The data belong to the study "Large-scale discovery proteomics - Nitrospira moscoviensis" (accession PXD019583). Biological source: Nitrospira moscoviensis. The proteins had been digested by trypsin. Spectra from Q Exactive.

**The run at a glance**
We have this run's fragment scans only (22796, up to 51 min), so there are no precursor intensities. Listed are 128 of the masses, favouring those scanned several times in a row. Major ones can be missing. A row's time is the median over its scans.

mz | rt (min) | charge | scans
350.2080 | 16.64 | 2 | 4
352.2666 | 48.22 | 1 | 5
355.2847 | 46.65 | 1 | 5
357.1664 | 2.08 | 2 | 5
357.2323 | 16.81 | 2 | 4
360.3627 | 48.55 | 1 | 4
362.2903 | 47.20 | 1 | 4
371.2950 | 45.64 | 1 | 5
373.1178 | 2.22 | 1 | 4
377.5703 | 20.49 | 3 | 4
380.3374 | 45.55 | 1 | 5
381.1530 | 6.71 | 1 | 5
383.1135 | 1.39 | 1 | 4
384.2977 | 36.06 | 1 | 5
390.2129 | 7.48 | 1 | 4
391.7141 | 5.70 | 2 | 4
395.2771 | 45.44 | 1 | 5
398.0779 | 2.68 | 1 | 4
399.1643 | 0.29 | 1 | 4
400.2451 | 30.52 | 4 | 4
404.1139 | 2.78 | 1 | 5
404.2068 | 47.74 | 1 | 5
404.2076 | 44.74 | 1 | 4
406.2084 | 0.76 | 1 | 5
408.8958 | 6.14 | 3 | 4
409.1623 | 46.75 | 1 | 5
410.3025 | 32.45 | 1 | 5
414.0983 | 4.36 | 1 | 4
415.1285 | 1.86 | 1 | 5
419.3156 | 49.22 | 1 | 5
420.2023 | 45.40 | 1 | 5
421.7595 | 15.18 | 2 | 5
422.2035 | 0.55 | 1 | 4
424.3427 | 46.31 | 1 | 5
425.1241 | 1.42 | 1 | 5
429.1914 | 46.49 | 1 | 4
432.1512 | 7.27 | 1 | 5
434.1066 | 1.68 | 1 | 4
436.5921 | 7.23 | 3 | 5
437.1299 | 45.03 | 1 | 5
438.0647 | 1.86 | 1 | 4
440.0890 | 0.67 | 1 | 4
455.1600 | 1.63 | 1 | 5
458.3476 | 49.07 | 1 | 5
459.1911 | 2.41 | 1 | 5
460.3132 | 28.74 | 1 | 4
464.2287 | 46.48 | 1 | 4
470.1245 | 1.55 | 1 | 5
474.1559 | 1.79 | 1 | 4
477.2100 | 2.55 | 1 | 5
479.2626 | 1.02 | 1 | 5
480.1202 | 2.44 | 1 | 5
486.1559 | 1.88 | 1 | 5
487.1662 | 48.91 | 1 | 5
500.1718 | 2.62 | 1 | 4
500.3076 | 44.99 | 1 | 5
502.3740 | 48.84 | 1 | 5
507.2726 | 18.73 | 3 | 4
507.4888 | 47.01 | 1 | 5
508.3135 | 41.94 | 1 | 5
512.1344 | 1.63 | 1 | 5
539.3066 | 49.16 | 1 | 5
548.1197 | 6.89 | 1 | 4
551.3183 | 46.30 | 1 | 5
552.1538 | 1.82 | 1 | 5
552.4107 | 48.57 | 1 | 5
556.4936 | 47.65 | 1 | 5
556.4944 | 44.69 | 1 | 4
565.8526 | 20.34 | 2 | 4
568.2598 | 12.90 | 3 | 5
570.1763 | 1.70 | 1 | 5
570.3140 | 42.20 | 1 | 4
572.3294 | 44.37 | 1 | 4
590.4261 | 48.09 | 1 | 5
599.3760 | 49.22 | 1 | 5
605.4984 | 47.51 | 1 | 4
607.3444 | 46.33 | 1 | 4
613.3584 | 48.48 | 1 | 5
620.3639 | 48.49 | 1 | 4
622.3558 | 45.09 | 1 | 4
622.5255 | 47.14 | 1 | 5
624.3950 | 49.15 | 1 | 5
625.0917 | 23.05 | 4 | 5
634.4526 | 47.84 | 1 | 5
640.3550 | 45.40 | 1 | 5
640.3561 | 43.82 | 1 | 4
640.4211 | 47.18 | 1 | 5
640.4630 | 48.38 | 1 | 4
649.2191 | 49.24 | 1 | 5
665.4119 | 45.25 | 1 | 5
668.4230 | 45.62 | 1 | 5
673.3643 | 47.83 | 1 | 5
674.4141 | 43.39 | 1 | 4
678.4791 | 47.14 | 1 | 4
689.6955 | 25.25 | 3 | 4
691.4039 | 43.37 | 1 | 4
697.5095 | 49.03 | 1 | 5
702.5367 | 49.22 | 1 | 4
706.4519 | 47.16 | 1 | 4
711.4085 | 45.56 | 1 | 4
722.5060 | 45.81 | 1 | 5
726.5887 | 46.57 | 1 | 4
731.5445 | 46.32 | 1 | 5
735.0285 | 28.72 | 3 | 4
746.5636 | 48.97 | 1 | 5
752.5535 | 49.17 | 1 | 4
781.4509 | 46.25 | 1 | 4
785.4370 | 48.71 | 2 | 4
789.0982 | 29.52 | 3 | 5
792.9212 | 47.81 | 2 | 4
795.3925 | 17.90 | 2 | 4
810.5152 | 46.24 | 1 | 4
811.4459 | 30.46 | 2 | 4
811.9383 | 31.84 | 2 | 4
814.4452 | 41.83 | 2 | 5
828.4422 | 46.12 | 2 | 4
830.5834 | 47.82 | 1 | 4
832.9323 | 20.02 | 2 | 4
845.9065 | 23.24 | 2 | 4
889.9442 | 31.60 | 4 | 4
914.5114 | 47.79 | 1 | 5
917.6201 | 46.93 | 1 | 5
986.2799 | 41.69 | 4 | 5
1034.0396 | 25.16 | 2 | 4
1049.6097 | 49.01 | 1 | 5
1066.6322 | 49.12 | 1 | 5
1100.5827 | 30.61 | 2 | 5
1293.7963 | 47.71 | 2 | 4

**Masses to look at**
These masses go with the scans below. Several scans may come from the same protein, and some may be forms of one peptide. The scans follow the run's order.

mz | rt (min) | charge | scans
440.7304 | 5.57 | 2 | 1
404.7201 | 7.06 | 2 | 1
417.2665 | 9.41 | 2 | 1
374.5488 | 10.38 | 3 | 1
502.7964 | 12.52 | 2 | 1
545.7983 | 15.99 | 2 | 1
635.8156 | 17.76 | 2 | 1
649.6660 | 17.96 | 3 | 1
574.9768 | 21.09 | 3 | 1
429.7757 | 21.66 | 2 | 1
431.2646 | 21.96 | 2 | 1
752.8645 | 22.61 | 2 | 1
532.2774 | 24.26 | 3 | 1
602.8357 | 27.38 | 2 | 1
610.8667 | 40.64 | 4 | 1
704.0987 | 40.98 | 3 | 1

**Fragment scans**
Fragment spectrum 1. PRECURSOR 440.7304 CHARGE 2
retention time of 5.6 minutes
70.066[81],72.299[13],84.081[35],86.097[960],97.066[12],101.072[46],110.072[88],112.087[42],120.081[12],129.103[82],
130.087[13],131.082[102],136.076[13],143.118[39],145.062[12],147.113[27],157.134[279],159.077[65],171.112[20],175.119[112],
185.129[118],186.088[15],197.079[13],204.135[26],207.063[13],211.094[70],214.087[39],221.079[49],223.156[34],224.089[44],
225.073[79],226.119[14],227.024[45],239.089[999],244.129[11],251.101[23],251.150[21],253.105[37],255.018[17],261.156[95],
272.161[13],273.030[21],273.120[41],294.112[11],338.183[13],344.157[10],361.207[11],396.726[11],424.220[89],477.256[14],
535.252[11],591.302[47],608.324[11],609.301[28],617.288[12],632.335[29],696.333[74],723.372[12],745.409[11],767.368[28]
First choice: LASGQYGGK (confidence 99%)
Fragment assignments: 84.081: immonium K-NH3, 86.097: immonium L/I, 101.072: immonium Q, 129.103: y1-H2O, 130.087: y1-NH3, 131.082: int AS-CO, 136.076: immonium Y, 145.062: int SG, 147.113: y1, 157.134: a2, 159.077: int AS, 185.129: b2, 186.088: int GQ, 204.135: y2, 244.129: y3-NH3, 261.156: y3, 272.161: b3, 273.120: int SGQ, 344.157: int ASGQ, 424.220: y4, 535.252: y5-NH3, 609.301: y6, 696.333: y7, 767.368: y8

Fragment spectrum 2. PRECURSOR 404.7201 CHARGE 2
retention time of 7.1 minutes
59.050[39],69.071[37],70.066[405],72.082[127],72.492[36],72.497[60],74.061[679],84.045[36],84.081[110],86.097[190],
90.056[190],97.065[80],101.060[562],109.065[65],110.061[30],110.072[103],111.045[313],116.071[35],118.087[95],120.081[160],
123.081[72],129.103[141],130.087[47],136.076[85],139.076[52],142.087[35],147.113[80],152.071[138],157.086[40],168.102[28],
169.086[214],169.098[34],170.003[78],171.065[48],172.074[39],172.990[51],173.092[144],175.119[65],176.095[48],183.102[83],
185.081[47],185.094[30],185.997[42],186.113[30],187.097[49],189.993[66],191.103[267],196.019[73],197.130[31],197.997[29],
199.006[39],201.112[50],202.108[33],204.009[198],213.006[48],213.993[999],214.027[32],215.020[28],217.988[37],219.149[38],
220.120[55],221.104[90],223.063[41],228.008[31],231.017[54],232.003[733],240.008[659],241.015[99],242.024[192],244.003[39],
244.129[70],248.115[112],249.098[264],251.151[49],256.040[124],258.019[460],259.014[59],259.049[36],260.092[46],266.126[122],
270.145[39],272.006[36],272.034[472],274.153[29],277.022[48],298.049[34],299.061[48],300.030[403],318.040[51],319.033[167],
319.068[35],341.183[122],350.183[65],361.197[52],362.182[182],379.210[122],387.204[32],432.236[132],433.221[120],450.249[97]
First choice: QHLAPATA (confidence 98%)
Fragment assignments: 70.066: immonium P, 74.061: immonium T, 84.045: immonium Q-NH3, 86.097: immonium L/I, 90.056: y1, 110.072: immonium H, 173.092: y2-H2O, 191.103: y2, 244.129: y3-H2O, 248.115: b2-H2O, 249.098: b2-NH3, 266.126: b2, 270.145: int PAT, 274.153: b5 2+, 341.183: y4-H2O, 361.197: b3-H2O, 362.182: b3-NH3, 379.210: b3, 432.236: b4-H2O, 433.221: b4-NH3, 450.249: b4

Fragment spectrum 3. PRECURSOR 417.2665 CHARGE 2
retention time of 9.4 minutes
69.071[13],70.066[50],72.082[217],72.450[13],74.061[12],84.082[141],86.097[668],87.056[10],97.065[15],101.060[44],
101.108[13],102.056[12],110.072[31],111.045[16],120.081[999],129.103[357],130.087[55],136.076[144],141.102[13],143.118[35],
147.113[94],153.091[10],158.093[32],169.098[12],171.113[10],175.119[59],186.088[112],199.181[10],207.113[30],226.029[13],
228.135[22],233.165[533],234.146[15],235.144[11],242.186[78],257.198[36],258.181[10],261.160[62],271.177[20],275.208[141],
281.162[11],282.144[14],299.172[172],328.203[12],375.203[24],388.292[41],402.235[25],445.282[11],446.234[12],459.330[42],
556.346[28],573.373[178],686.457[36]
First choice: FINALKK (confidence 99%)
Fragment assignments: 84.082: immonium K-NH3, 86.097: immonium L/I, 87.056: immonium N, 101.108: immonium K, 120.081: immonium F, 129.103: y1-H2O, 130.087: y1-NH3, 147.113: y1, 158.093: int NA-CO, 186.088: int NA, 228.135: int IN, 233.165: a2, 242.186: int LK, 257.198: y2-H2O, 258.181: y2-NH3, 261.160: b2, 275.208: y2, 299.172: int INA, 375.203: b3, 388.292: y3, 459.330: y4, 556.346: y5-NH3, 573.373: y5, 686.457: y6

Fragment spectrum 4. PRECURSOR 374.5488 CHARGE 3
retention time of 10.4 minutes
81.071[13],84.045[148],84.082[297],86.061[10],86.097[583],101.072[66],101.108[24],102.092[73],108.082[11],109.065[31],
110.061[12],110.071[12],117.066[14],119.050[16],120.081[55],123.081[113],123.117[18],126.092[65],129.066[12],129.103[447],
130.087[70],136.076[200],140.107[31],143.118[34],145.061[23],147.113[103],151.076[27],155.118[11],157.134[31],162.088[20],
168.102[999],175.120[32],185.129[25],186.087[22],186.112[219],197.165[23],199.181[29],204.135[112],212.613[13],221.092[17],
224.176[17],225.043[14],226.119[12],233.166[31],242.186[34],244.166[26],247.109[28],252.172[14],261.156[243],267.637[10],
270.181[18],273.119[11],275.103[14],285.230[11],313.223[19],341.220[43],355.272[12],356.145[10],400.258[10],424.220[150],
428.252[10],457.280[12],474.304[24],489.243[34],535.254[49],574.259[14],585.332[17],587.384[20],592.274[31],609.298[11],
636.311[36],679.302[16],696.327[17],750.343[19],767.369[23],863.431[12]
Relative to scan 1, the neutral mass is about 241.18 Da heavier. Shared peaks include that scan's y1, y2, y3, y4, y6, y7 and y8.
First choice: IKLASGQYGGK (confidence 99%)
Fragment assignments: 84.045: immonium Q-NH3, 84.082: immonium K-NH3, 86.097: immonium L/I, 101.072: immonium Q, 101.108: immonium K, 129.103: y1-H2O, 130.087: y1-NH3, 136.076: immonium Y, 147.113: y1, 204.135: y2, 212.613: y4 2+, 224.176: b2-H2O, 242.186: b2, 261.156: y3, 273.119: int SGQ, 313.223: int KLA, 355.272: b3, 400.258: int KLAS, 424.220: y4, 535.254: y5-NH3, 592.274: y6-NH3, 609.298: y6, 679.302: y7-NH3, 696.327: y7, 750.343: y8-NH3, 767.369: y8, 863.431: y9-NH3

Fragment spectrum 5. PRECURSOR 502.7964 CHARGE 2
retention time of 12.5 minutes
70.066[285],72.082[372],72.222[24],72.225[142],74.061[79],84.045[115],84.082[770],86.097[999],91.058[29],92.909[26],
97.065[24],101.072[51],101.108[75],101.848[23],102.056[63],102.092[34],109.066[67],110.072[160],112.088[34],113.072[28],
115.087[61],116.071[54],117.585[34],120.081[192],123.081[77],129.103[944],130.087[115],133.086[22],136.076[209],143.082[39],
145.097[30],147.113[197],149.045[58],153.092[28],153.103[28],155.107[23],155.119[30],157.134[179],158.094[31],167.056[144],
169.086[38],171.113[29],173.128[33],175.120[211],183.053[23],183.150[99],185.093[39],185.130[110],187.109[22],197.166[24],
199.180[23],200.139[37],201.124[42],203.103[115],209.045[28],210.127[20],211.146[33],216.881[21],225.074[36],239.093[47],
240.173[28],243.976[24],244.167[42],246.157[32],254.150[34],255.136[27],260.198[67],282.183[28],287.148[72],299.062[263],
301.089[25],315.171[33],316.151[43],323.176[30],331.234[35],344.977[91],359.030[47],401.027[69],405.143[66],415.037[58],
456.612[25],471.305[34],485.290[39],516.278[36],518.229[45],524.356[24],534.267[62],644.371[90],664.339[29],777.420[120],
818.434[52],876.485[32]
First choice: KVLSDMAIK (confidence 99%)
Fragment assignments: 72.082: immonium V, 84.082: immonium K-NH3, 86.097: immonium L/I, 101.108: a1, 129.103: y1-H2O, 130.087: y1-NH3, 147.113: y1, 211.146: b2-NH3, 260.198: y2, 316.151: int LSD, 331.234: y3, 405.143: int SDMA, 664.339: y6, 777.420: y7, 876.485: y8

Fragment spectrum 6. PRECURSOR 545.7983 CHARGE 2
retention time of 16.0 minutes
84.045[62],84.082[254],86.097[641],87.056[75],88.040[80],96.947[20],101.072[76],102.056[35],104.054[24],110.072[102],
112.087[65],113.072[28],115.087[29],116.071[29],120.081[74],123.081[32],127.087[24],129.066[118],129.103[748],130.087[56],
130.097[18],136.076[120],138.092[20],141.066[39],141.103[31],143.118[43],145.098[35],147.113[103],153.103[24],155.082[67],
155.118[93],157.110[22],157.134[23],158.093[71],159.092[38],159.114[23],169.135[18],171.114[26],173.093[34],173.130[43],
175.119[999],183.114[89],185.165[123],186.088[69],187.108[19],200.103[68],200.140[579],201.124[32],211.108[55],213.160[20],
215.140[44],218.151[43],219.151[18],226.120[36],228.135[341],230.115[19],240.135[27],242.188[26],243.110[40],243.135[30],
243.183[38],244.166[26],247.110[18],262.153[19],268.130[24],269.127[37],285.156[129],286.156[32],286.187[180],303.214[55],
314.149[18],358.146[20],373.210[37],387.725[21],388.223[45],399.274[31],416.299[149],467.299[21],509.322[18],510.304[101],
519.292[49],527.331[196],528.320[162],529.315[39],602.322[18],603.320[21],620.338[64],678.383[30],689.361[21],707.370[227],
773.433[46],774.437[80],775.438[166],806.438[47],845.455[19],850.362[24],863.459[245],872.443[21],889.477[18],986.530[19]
First choice: NLGVSTGSLSR (confidence 99%)
Fragment assignments: 86.097: immonium L/I, 87.056: a1, 112.087: immonium R-NH3, 143.118: int LG-CO, 157.110: y1-H2O, 158.093: y1-NH3, 159.114: int VS-CO, 171.114: int LG, 173.130: int SL-CO, 175.119: y1, 183.114: int SL-H2O, 187.108: int VS, 200.140: a2, 201.124: int SL, 211.108: b2-NH3, 228.135: b2, 262.153: y2, 268.130: b3-NH3, 285.156: b3, 519.292: y5, 602.322: y6-H2O, 620.338: y6, 689.361: y7-H2O, 707.370: y7, 806.438: y8, 845.455: y9-H2O, 863.459: y9

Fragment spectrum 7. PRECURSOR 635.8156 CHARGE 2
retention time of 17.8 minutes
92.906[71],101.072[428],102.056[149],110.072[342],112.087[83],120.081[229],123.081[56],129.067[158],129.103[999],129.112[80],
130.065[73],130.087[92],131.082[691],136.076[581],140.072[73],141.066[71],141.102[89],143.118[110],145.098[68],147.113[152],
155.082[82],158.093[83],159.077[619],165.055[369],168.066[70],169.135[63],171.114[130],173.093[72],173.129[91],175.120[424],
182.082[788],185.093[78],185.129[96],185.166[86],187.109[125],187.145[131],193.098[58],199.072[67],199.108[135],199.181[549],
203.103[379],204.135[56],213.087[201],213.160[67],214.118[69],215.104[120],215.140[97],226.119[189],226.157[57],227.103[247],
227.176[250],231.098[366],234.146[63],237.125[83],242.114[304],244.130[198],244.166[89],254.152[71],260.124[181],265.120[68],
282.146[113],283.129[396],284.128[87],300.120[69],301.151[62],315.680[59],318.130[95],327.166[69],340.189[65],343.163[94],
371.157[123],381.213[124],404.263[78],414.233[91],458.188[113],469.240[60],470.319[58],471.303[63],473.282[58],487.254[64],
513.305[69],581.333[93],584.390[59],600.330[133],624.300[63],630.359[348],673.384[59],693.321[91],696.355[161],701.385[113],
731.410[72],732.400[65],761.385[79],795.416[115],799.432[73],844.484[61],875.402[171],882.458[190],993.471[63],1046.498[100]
First choice: SATESVDKGLTY (confidence 99%)
Fragment assignments: 102.056: immonium E, 131.082: a2, 136.076: immonium Y, 141.066: b2-H2O, 159.077: b2, 182.082: y1, 242.114: b3-H2O, 260.124: b3, 265.120: y2-H2O, 283.129: y2, 300.120: int TES-H2O, 301.151: int DKG, 318.130: int TES, 371.157: b4-H2O, 414.233: int DKGL, 458.188: b5-H2O, 581.333: y5, 696.355: y6, 795.416: y7, 875.402: b9, 882.458: y8

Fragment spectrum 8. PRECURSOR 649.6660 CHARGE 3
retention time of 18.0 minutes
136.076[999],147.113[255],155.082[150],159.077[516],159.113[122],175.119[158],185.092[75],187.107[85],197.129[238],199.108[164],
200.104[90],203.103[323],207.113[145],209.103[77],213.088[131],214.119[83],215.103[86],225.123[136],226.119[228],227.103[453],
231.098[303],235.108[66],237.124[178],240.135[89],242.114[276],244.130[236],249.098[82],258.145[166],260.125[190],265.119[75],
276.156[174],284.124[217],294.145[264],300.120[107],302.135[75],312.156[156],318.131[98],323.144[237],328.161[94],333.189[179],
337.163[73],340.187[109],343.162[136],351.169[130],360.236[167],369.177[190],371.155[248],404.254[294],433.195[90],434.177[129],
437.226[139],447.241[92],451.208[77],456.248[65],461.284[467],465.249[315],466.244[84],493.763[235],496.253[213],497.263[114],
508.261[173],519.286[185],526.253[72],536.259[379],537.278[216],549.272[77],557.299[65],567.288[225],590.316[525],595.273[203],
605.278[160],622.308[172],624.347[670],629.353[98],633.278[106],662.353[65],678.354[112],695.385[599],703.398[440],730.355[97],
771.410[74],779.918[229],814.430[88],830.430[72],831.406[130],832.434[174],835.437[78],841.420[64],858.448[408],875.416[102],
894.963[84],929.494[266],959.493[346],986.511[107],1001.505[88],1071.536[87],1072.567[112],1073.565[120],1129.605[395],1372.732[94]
Compared with scan 7, the neutral mass is about 676.36 Da heavier. The peaks in common include scan 7's b2, b3 and b9. Shifted by that mass: scan 7's y1 to 858.448 (y7 here), y2 to 959.493 (y8 here), y6 to 1372.732 (y12 here).
First choice: SATESVDKGLTYAYTGRK (confidence 99%)
Fragment assignments: 136.076: immonium Y, 147.113: y1, 159.077: b2, 242.114: b3-H2O, 260.125: b3, 284.124: int ATE-H2O, 300.120: int TES-H2O, 302.135: int ATE, 318.131: int TES, 360.236: y3, 371.155: b4-H2O, 461.284: y4, 624.347: y5, 629.353: y11 2+, 678.354: y6-NH3, 695.385: y6, 771.410: y14-NH3 2+, 779.918: y14 2+, 835.437: y15-H2O 2+, 841.420: y7-NH3, 858.448: y7, 875.416: b9, 894.963: y16 2+, 959.493: y8, 1071.536: b11-H2O, 1129.605: y10, 1372.732: y12

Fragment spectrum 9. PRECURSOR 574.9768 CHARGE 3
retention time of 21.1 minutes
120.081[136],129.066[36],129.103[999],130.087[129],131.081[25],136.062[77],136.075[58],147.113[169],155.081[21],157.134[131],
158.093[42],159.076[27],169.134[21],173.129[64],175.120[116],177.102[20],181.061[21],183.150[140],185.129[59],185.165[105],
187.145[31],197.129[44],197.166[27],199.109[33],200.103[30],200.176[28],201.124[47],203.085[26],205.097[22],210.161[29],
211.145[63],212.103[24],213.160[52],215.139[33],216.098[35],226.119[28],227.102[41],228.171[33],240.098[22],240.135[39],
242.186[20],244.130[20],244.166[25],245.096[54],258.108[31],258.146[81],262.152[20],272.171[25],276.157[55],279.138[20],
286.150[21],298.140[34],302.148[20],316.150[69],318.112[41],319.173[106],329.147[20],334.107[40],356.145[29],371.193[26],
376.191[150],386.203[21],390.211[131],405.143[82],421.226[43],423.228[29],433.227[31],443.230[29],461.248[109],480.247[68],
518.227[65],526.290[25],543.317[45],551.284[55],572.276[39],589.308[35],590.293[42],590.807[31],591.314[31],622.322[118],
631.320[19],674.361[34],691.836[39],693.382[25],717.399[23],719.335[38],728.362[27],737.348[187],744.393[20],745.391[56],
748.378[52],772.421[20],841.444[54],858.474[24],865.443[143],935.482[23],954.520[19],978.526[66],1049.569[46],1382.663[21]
Relative to scan 5, this peptide measures about 718.33 Da heavier. The peaks in common include that scan's y1. Moved by the same mass: scan 5's y2 to 978.526 (y9 here), y3 to 1049.569 (y10 here), y6 to 1382.663 (y13 here).
First choice: KVLSDMAIKDAAGFEK (confidence 99%)
Fragment assignments: 120.081: immonium F, 129.103: y1-H2O, 130.087: y1-NH3, 147.113: y1, 200.103: int AAG, 200.176: a2, 210.161: b2-H2O, 211.145: b2-NH3, 228.171: b2, 258.108: int DAA, 258.146: y2-H2O, 276.157: y2, 298.140: int LSD-H2O, 316.150: int LSD, 318.112: int DMA, 334.107: int SDM, 386.203: int KDAA, 405.143: int SDMA, 421.226: b8-NH3 2+, 423.228: y3, 433.227: y8 2+, 480.247: y4, 526.290: b5-NH3, 543.317: b5, 551.284: y5, 590.807: y11 2+, 591.314: y11 2+ iso1, 622.322: y6, 674.361: b6, 691.836: y13 2+, 717.399: a7, 719.335: y7-H2O, 728.362: b7-NH3, 737.348: y7, 745.391: b7, 748.378: y14 2+, 841.444: b8-NH3, 858.474: b8, 865.443: y8, 978.526: y9, 1049.569: y10, 1382.663: y13

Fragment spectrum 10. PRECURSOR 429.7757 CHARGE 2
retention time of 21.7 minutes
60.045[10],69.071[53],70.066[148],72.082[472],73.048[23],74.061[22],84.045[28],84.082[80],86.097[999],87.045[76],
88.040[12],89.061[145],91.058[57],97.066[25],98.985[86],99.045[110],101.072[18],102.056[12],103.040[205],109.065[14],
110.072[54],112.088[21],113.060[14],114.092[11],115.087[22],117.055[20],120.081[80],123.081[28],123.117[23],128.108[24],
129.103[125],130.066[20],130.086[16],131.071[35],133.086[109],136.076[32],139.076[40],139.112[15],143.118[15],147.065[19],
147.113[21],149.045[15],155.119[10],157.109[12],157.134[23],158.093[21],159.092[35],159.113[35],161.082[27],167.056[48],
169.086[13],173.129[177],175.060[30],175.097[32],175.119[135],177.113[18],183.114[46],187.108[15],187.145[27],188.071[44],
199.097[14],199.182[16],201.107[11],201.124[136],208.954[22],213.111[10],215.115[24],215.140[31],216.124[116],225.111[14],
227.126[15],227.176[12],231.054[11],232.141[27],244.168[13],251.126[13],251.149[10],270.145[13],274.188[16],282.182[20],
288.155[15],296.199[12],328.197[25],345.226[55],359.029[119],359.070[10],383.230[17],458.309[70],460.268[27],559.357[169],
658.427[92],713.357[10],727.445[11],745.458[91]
First choice: ISVTLLGR (confidence 99%)
Fragment assignments: 60.045: immonium S, 72.082: immonium V, 74.061: immonium T, 86.097: immonium L/I, 112.088: immonium R-NH3, 157.109: y1-H2O, 158.093: y1-NH3, 159.113: int SV-CO, 173.129: a2, 175.119: y1, 183.114: b2-H2O, 187.108: int SV, 187.145: int TL-CO, 199.182: int LL-CO, 201.124: b2, 215.115: y2-NH3, 215.140: int TL, 227.176: int LL, 232.141: y2, 270.145: int SVT-H2O, 282.182: b3-H2O, 288.155: int SVT, 328.197: y3-NH3, 345.226: y3, 383.230: b4-H2O, 458.309: y4, 559.357: y5, 658.427: y6, 727.445: y7-H2O, 745.458: y7

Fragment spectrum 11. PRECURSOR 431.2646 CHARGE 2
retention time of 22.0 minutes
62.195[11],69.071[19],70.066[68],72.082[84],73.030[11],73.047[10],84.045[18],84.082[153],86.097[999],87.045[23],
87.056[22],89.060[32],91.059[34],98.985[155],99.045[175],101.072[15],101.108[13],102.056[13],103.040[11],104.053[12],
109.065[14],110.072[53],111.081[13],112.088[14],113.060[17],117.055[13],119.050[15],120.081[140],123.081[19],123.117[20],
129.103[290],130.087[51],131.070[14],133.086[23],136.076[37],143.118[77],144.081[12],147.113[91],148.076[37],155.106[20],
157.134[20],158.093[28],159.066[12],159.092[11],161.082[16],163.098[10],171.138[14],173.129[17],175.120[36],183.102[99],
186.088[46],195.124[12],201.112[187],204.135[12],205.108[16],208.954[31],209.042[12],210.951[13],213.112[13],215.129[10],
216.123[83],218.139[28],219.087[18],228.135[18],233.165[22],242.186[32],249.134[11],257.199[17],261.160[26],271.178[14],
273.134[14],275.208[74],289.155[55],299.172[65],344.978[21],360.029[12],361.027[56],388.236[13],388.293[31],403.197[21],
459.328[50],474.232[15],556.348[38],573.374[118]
Relative to scan 3, the neutral mass is about 28.00 Da heavier. The peaks in common include scan 3's y1, y2, y3, y4 and y5. Moved by the same mass: that scan's b2 to 289.155, b3 to 403.197.
First choice: (+27.99)-FINALKK (confidence 85%)
Fragment assignments: 84.082: immonium K-NH3, 86.097: immonium L/I, 87.056: immonium N, 101.108: immonium K, 120.081: immonium F, 129.103: y1-H2O, 130.087: y1-NH3, 147.113: y1, 148.076: a1, 158.093: int NA-CO, 186.088: int NA, 228.135: int IN, 242.186: int LK, 257.199: y2-H2O, 261.160: a2, 275.208: y2, 289.155: b2, 299.172: int INA, 388.293: y3, 403.197: b3, 459.328: y4, 474.232: b4, 556.348: y5-NH3, 573.374: y5

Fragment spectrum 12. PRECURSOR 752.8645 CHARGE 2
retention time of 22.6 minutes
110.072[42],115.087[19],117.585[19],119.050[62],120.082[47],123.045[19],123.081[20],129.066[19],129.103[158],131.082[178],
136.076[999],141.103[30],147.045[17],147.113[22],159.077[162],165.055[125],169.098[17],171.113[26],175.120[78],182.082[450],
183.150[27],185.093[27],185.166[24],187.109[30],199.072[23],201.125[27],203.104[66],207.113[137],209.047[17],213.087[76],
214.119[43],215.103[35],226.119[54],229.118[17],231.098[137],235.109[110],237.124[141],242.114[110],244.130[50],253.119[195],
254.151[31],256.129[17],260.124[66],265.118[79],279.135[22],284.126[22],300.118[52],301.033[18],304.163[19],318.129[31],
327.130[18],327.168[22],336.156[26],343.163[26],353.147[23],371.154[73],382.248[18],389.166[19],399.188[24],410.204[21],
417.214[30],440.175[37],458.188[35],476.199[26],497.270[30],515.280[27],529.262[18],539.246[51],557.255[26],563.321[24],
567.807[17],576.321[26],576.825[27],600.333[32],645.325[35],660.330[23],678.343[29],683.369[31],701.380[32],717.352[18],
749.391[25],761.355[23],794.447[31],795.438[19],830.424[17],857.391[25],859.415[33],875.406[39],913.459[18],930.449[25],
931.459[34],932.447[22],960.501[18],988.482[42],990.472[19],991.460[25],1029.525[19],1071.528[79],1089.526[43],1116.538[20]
Compared with scan 7, this peptide measures about 234.10 Da heavier. The peaks in common include that scan's b2, b3, b9 and y1. Moved by the same mass: that scan's y6 to 930.449 (y8 here), y7 to 1029.525 (y9 here), y8 to 1116.538 (y10 here).
First choice: SATESVDKGLTYAY (confidence 99%)
Fragment assignments: 131.082: a2, 136.076: immonium Y, 159.077: b2, 169.098: int SV-H2O, 171.113: int GL, 182.082: y1, 187.109: int SV, 203.104: int TE-CO, 213.087: int TE-H2O, 215.103: int VD, 231.098: int TE, 235.109: y2-H2O, 237.124: int TY-CO, 242.114: b3-H2O, 244.130: int DK, 253.119: y2, 260.124: b3, 265.118: int TY, 300.118: int TES-H2O, 318.129: int TES, 336.156: int TYA, 371.154: b4-H2O, 389.166: b4, 458.188: b5-H2O, 476.199: b5, 557.255: b6-H2O, 857.391: b9-H2O, 875.406: b9, 930.449: y8, 960.501: a10, 988.482: b10, 1029.525: y9, 1071.528: b11-H2O, 1089.526: b11, 1116.538: y10

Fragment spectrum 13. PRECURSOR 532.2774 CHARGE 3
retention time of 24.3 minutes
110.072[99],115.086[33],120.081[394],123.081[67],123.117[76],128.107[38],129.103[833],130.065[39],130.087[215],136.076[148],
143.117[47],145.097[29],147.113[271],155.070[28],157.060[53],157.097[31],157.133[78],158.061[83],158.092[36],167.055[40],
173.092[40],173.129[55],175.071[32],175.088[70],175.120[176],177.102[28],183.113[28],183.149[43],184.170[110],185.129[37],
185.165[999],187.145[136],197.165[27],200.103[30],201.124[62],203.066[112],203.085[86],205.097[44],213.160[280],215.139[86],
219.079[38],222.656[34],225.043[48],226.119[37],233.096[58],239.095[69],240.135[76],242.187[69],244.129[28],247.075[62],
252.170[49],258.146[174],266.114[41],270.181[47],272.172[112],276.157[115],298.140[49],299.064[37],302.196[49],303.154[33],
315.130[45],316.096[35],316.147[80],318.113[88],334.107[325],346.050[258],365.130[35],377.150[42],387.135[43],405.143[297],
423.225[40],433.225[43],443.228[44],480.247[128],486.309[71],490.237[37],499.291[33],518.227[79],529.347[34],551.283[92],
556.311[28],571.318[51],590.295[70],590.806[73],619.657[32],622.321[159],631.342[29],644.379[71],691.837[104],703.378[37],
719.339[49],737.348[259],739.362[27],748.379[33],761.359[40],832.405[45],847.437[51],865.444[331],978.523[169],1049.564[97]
Relative to scan 9, the neutral mass is about 128.10 Da lighter. The peaks in common include scan 9's y7, y8, y8 2+, y9, y10, y11 2+, y13 2+ and y14 2+.
First choice: VLSDMAIKDAAGFEK (confidence 99%)
Fragment assignments: 120.081: immonium F, 129.103: y1-H2O, 130.087: y1-NH3, 147.113: y1, 157.133: int AI-CO, 173.129: int LS-CO, 175.071: int SD-CO, 175.088: int MA-CO, 177.102: int GF-CO, 183.113: int LS-H2O, 185.129: int AI, 185.165: a2, 200.103: int AAG, 201.124: int LS, 203.066: int SD, 203.085: int MA, 205.097: int GF, 213.160: b2, 219.079: int DM-CO, 242.187: int IK, 244.129: int KD, 247.075: int DM, 258.146: y2-H2O, 276.157: y2, 303.154: y6-NH3 2+, 315.130: int DAAG, 316.096: int SDM-H2O, 318.113: int DMA, 334.107: int SDM, 405.143: int SDMA, 423.225: y3, 433.225: y8 2+, 480.247: y4, 551.283: y5, 590.806: y11 2+, 622.321: y6, 691.837: y13 2+, 719.339: y7-H2O, 737.348: y7, 748.379: y14 2+, 847.437: y8-H2O, 865.444: y8, 978.523: y9, 1049.564: y10

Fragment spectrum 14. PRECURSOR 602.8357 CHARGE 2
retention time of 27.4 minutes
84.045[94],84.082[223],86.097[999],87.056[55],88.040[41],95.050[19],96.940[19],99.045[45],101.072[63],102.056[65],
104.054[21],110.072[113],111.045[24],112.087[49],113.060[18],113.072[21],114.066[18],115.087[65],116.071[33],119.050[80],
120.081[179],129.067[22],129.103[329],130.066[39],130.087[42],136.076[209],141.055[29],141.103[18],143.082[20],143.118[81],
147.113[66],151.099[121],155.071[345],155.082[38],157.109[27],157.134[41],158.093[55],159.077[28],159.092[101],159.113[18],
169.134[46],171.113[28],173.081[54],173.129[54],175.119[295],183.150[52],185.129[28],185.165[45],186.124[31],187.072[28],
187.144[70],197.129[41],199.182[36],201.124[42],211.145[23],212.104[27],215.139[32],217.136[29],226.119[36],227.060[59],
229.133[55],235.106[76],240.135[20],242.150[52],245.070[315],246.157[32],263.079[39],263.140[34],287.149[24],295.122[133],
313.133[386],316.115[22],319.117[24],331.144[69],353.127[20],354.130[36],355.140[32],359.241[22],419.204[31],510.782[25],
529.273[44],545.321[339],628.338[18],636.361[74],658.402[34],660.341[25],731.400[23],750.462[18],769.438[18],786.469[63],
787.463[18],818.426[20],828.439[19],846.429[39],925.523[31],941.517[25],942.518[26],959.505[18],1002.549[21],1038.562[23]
First choice: DFRQLWIAR (confidence 99%)
Fragment assignments: 84.045: immonium Q-NH3, 86.097: immonium L/I, 88.040: a1, 101.072: immonium Q, 112.087: immonium R-NH3, 120.081: immonium F, 157.109: y1-H2O, 158.093: y1-NH3, 159.092: immonium W, 175.119: y1, 229.133: y2-NH3, 235.106: a2, 246.157: y2, 359.241: y3, 419.204: b3, 545.321: y4, 658.402: y5, 660.341: b5, 769.438: y6-NH3, 786.469: y6, 846.429: b6, 959.505: b7

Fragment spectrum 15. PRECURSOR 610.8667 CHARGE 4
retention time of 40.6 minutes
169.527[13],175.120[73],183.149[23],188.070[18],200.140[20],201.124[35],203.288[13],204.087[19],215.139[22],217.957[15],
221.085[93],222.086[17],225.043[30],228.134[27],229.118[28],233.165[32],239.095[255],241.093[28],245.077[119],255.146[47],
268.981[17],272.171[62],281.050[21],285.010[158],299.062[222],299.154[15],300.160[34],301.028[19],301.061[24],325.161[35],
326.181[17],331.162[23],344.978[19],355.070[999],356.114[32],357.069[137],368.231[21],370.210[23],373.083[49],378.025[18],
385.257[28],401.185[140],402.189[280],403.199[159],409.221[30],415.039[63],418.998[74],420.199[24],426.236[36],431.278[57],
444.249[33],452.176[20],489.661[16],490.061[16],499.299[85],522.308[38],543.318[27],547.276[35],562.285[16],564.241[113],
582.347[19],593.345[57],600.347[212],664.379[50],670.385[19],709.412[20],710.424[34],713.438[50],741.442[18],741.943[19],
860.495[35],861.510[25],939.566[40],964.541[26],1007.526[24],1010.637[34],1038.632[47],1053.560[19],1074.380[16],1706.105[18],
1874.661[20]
First choice: DSKLVGVISVRDLVVFLTNLPR (confidence 99%)
Fragment assignments: 175.120: y1, 255.146: y2-NH3, 272.171: y2, 331.162: b3, 368.231: y3-NH3, 385.257: y3, 426.236: b4-H2O, 444.249: b4, 499.299: y4, 543.318: b5, 582.347: y5-H2O, 600.347: y5, 713.438: y6, 741.442: b14 2+, 741.943: b14 2+ iso1, 860.495: y7

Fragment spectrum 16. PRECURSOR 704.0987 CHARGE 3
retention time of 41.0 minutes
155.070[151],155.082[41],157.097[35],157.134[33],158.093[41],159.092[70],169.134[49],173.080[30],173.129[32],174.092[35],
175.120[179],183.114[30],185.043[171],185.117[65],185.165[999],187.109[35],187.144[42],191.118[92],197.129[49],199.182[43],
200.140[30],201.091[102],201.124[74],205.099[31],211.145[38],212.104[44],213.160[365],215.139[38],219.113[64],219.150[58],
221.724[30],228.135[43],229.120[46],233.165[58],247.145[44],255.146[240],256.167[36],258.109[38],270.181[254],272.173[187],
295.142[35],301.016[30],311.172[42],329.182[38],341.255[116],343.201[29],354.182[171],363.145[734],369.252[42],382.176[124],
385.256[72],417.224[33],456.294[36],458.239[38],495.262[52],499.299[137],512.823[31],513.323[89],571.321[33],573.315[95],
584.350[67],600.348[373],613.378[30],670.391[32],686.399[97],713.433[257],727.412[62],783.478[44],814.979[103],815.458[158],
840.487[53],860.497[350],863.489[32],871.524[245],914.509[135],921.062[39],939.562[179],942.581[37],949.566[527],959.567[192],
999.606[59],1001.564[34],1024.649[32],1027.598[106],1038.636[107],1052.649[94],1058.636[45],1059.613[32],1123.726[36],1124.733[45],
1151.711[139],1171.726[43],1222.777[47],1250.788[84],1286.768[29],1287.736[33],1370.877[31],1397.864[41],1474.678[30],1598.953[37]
Compared with scan 15, the neutral mass is about 330.16 Da lighter. Shared peaks include that scan's y1, y2, y3, y4, y5, y6 and y7. Moved by the same mass: scan 15's b5 to 213.160 (b2 here).
First choice: LVGVISVRDLVVFLTNLPR (confidence 99%)
Fragment assignments: 157.097: int VG, 158.093: y1-NH3, 173.129: int IS-CO, 175.120: y1, 183.114: int IS-H2O, 185.165: a2, 187.109: int SV, 187.144: int LT-CO, 197.129: int LT-H2O, 200.140: int NL-CO, 201.124: int IS, 211.145: int LP, 213.160: b2, 215.139: int LT, 219.150: int VF-CO, 228.135: int NL, 229.120: int DL, 247.145: int VF, 255.146: y2-NH3, 256.167: int VGV, 270.181: b3, 272.173: y2, 311.172: int LTN-H2O, 329.182: int LTN, 341.255: a4, 369.252: b4, 385.256: y3, 456.294: int ISVR, 458.239: int SVRD, 499.299: y4, 600.348: y5, 713.433: y6, 814.979: y14 2+, 860.497: y7, 871.524: y15 2+, 921.062: y16 2+, 939.562: b9, 949.566: y17 2+, 959.567: y8, 1024.649: a10, 1052.649: b10, 1058.636: y9, 1123.726: a11, 1124.733: a11 iso1, 1151.711: b11, 1171.726: y10, 1250.788: b12, 1286.768: y11, 1397.864: b13

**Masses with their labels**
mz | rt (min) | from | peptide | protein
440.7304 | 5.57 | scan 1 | LASGQYGGK | rplT
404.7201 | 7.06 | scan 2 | QHLAPATA | rplT
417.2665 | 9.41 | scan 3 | FINALKK | rplT
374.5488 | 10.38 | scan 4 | IKLASGQYGGK | rplT
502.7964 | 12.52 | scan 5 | KVLSDMAIK | rplT
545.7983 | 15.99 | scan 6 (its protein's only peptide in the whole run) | NLGVSTGSLSR | fliC (rests on one peptide)
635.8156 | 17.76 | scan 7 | SATESVDKGLTY | rplT
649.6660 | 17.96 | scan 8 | SATESVDKGLTYAYTGRK | rplT
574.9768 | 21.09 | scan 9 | KVLSDMAIKDAAGFEK | rplT
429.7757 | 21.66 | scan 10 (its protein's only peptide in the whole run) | ISVTLLGR | DUF1440 domain-containing protein (A0A0K2GI48) (rests on one peptide)
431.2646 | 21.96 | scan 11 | (+27.99)-FINALKK | rplT
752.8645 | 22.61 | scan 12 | SATESVDKGLTYAY | rplT
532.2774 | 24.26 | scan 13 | VLSDMAIKDAAGFEK | rplT
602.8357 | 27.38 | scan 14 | DFRQLWIAR | rplT
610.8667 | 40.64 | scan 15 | DSKLVGVISVRDLVVFLTNLPR | CBS domain-containing protein (A0A0K2GB69)
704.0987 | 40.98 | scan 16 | LVGVISVRDLVVFLTNLPR | CBS domain-containing protein (A0A0K2GB69)

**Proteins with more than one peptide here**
- Scans 1, 2, 3, 4, 5, 7, 8, 9, 11, 12, 13 and 14: 11 peptides of Large ribosomal subunit protein bL20 (rplT, A0A0K2G7B9). These scans cover residues 18-28, 34-51, 56-64, 79-85, 93-108 and 115-122 of its 122 residues.
- Scans 15 and 16: 2 peptides of CBS domain-containing protein (NITMOv2_1775, A0A0K2GB69). These scans cover residues 108-129 of its 130 residues.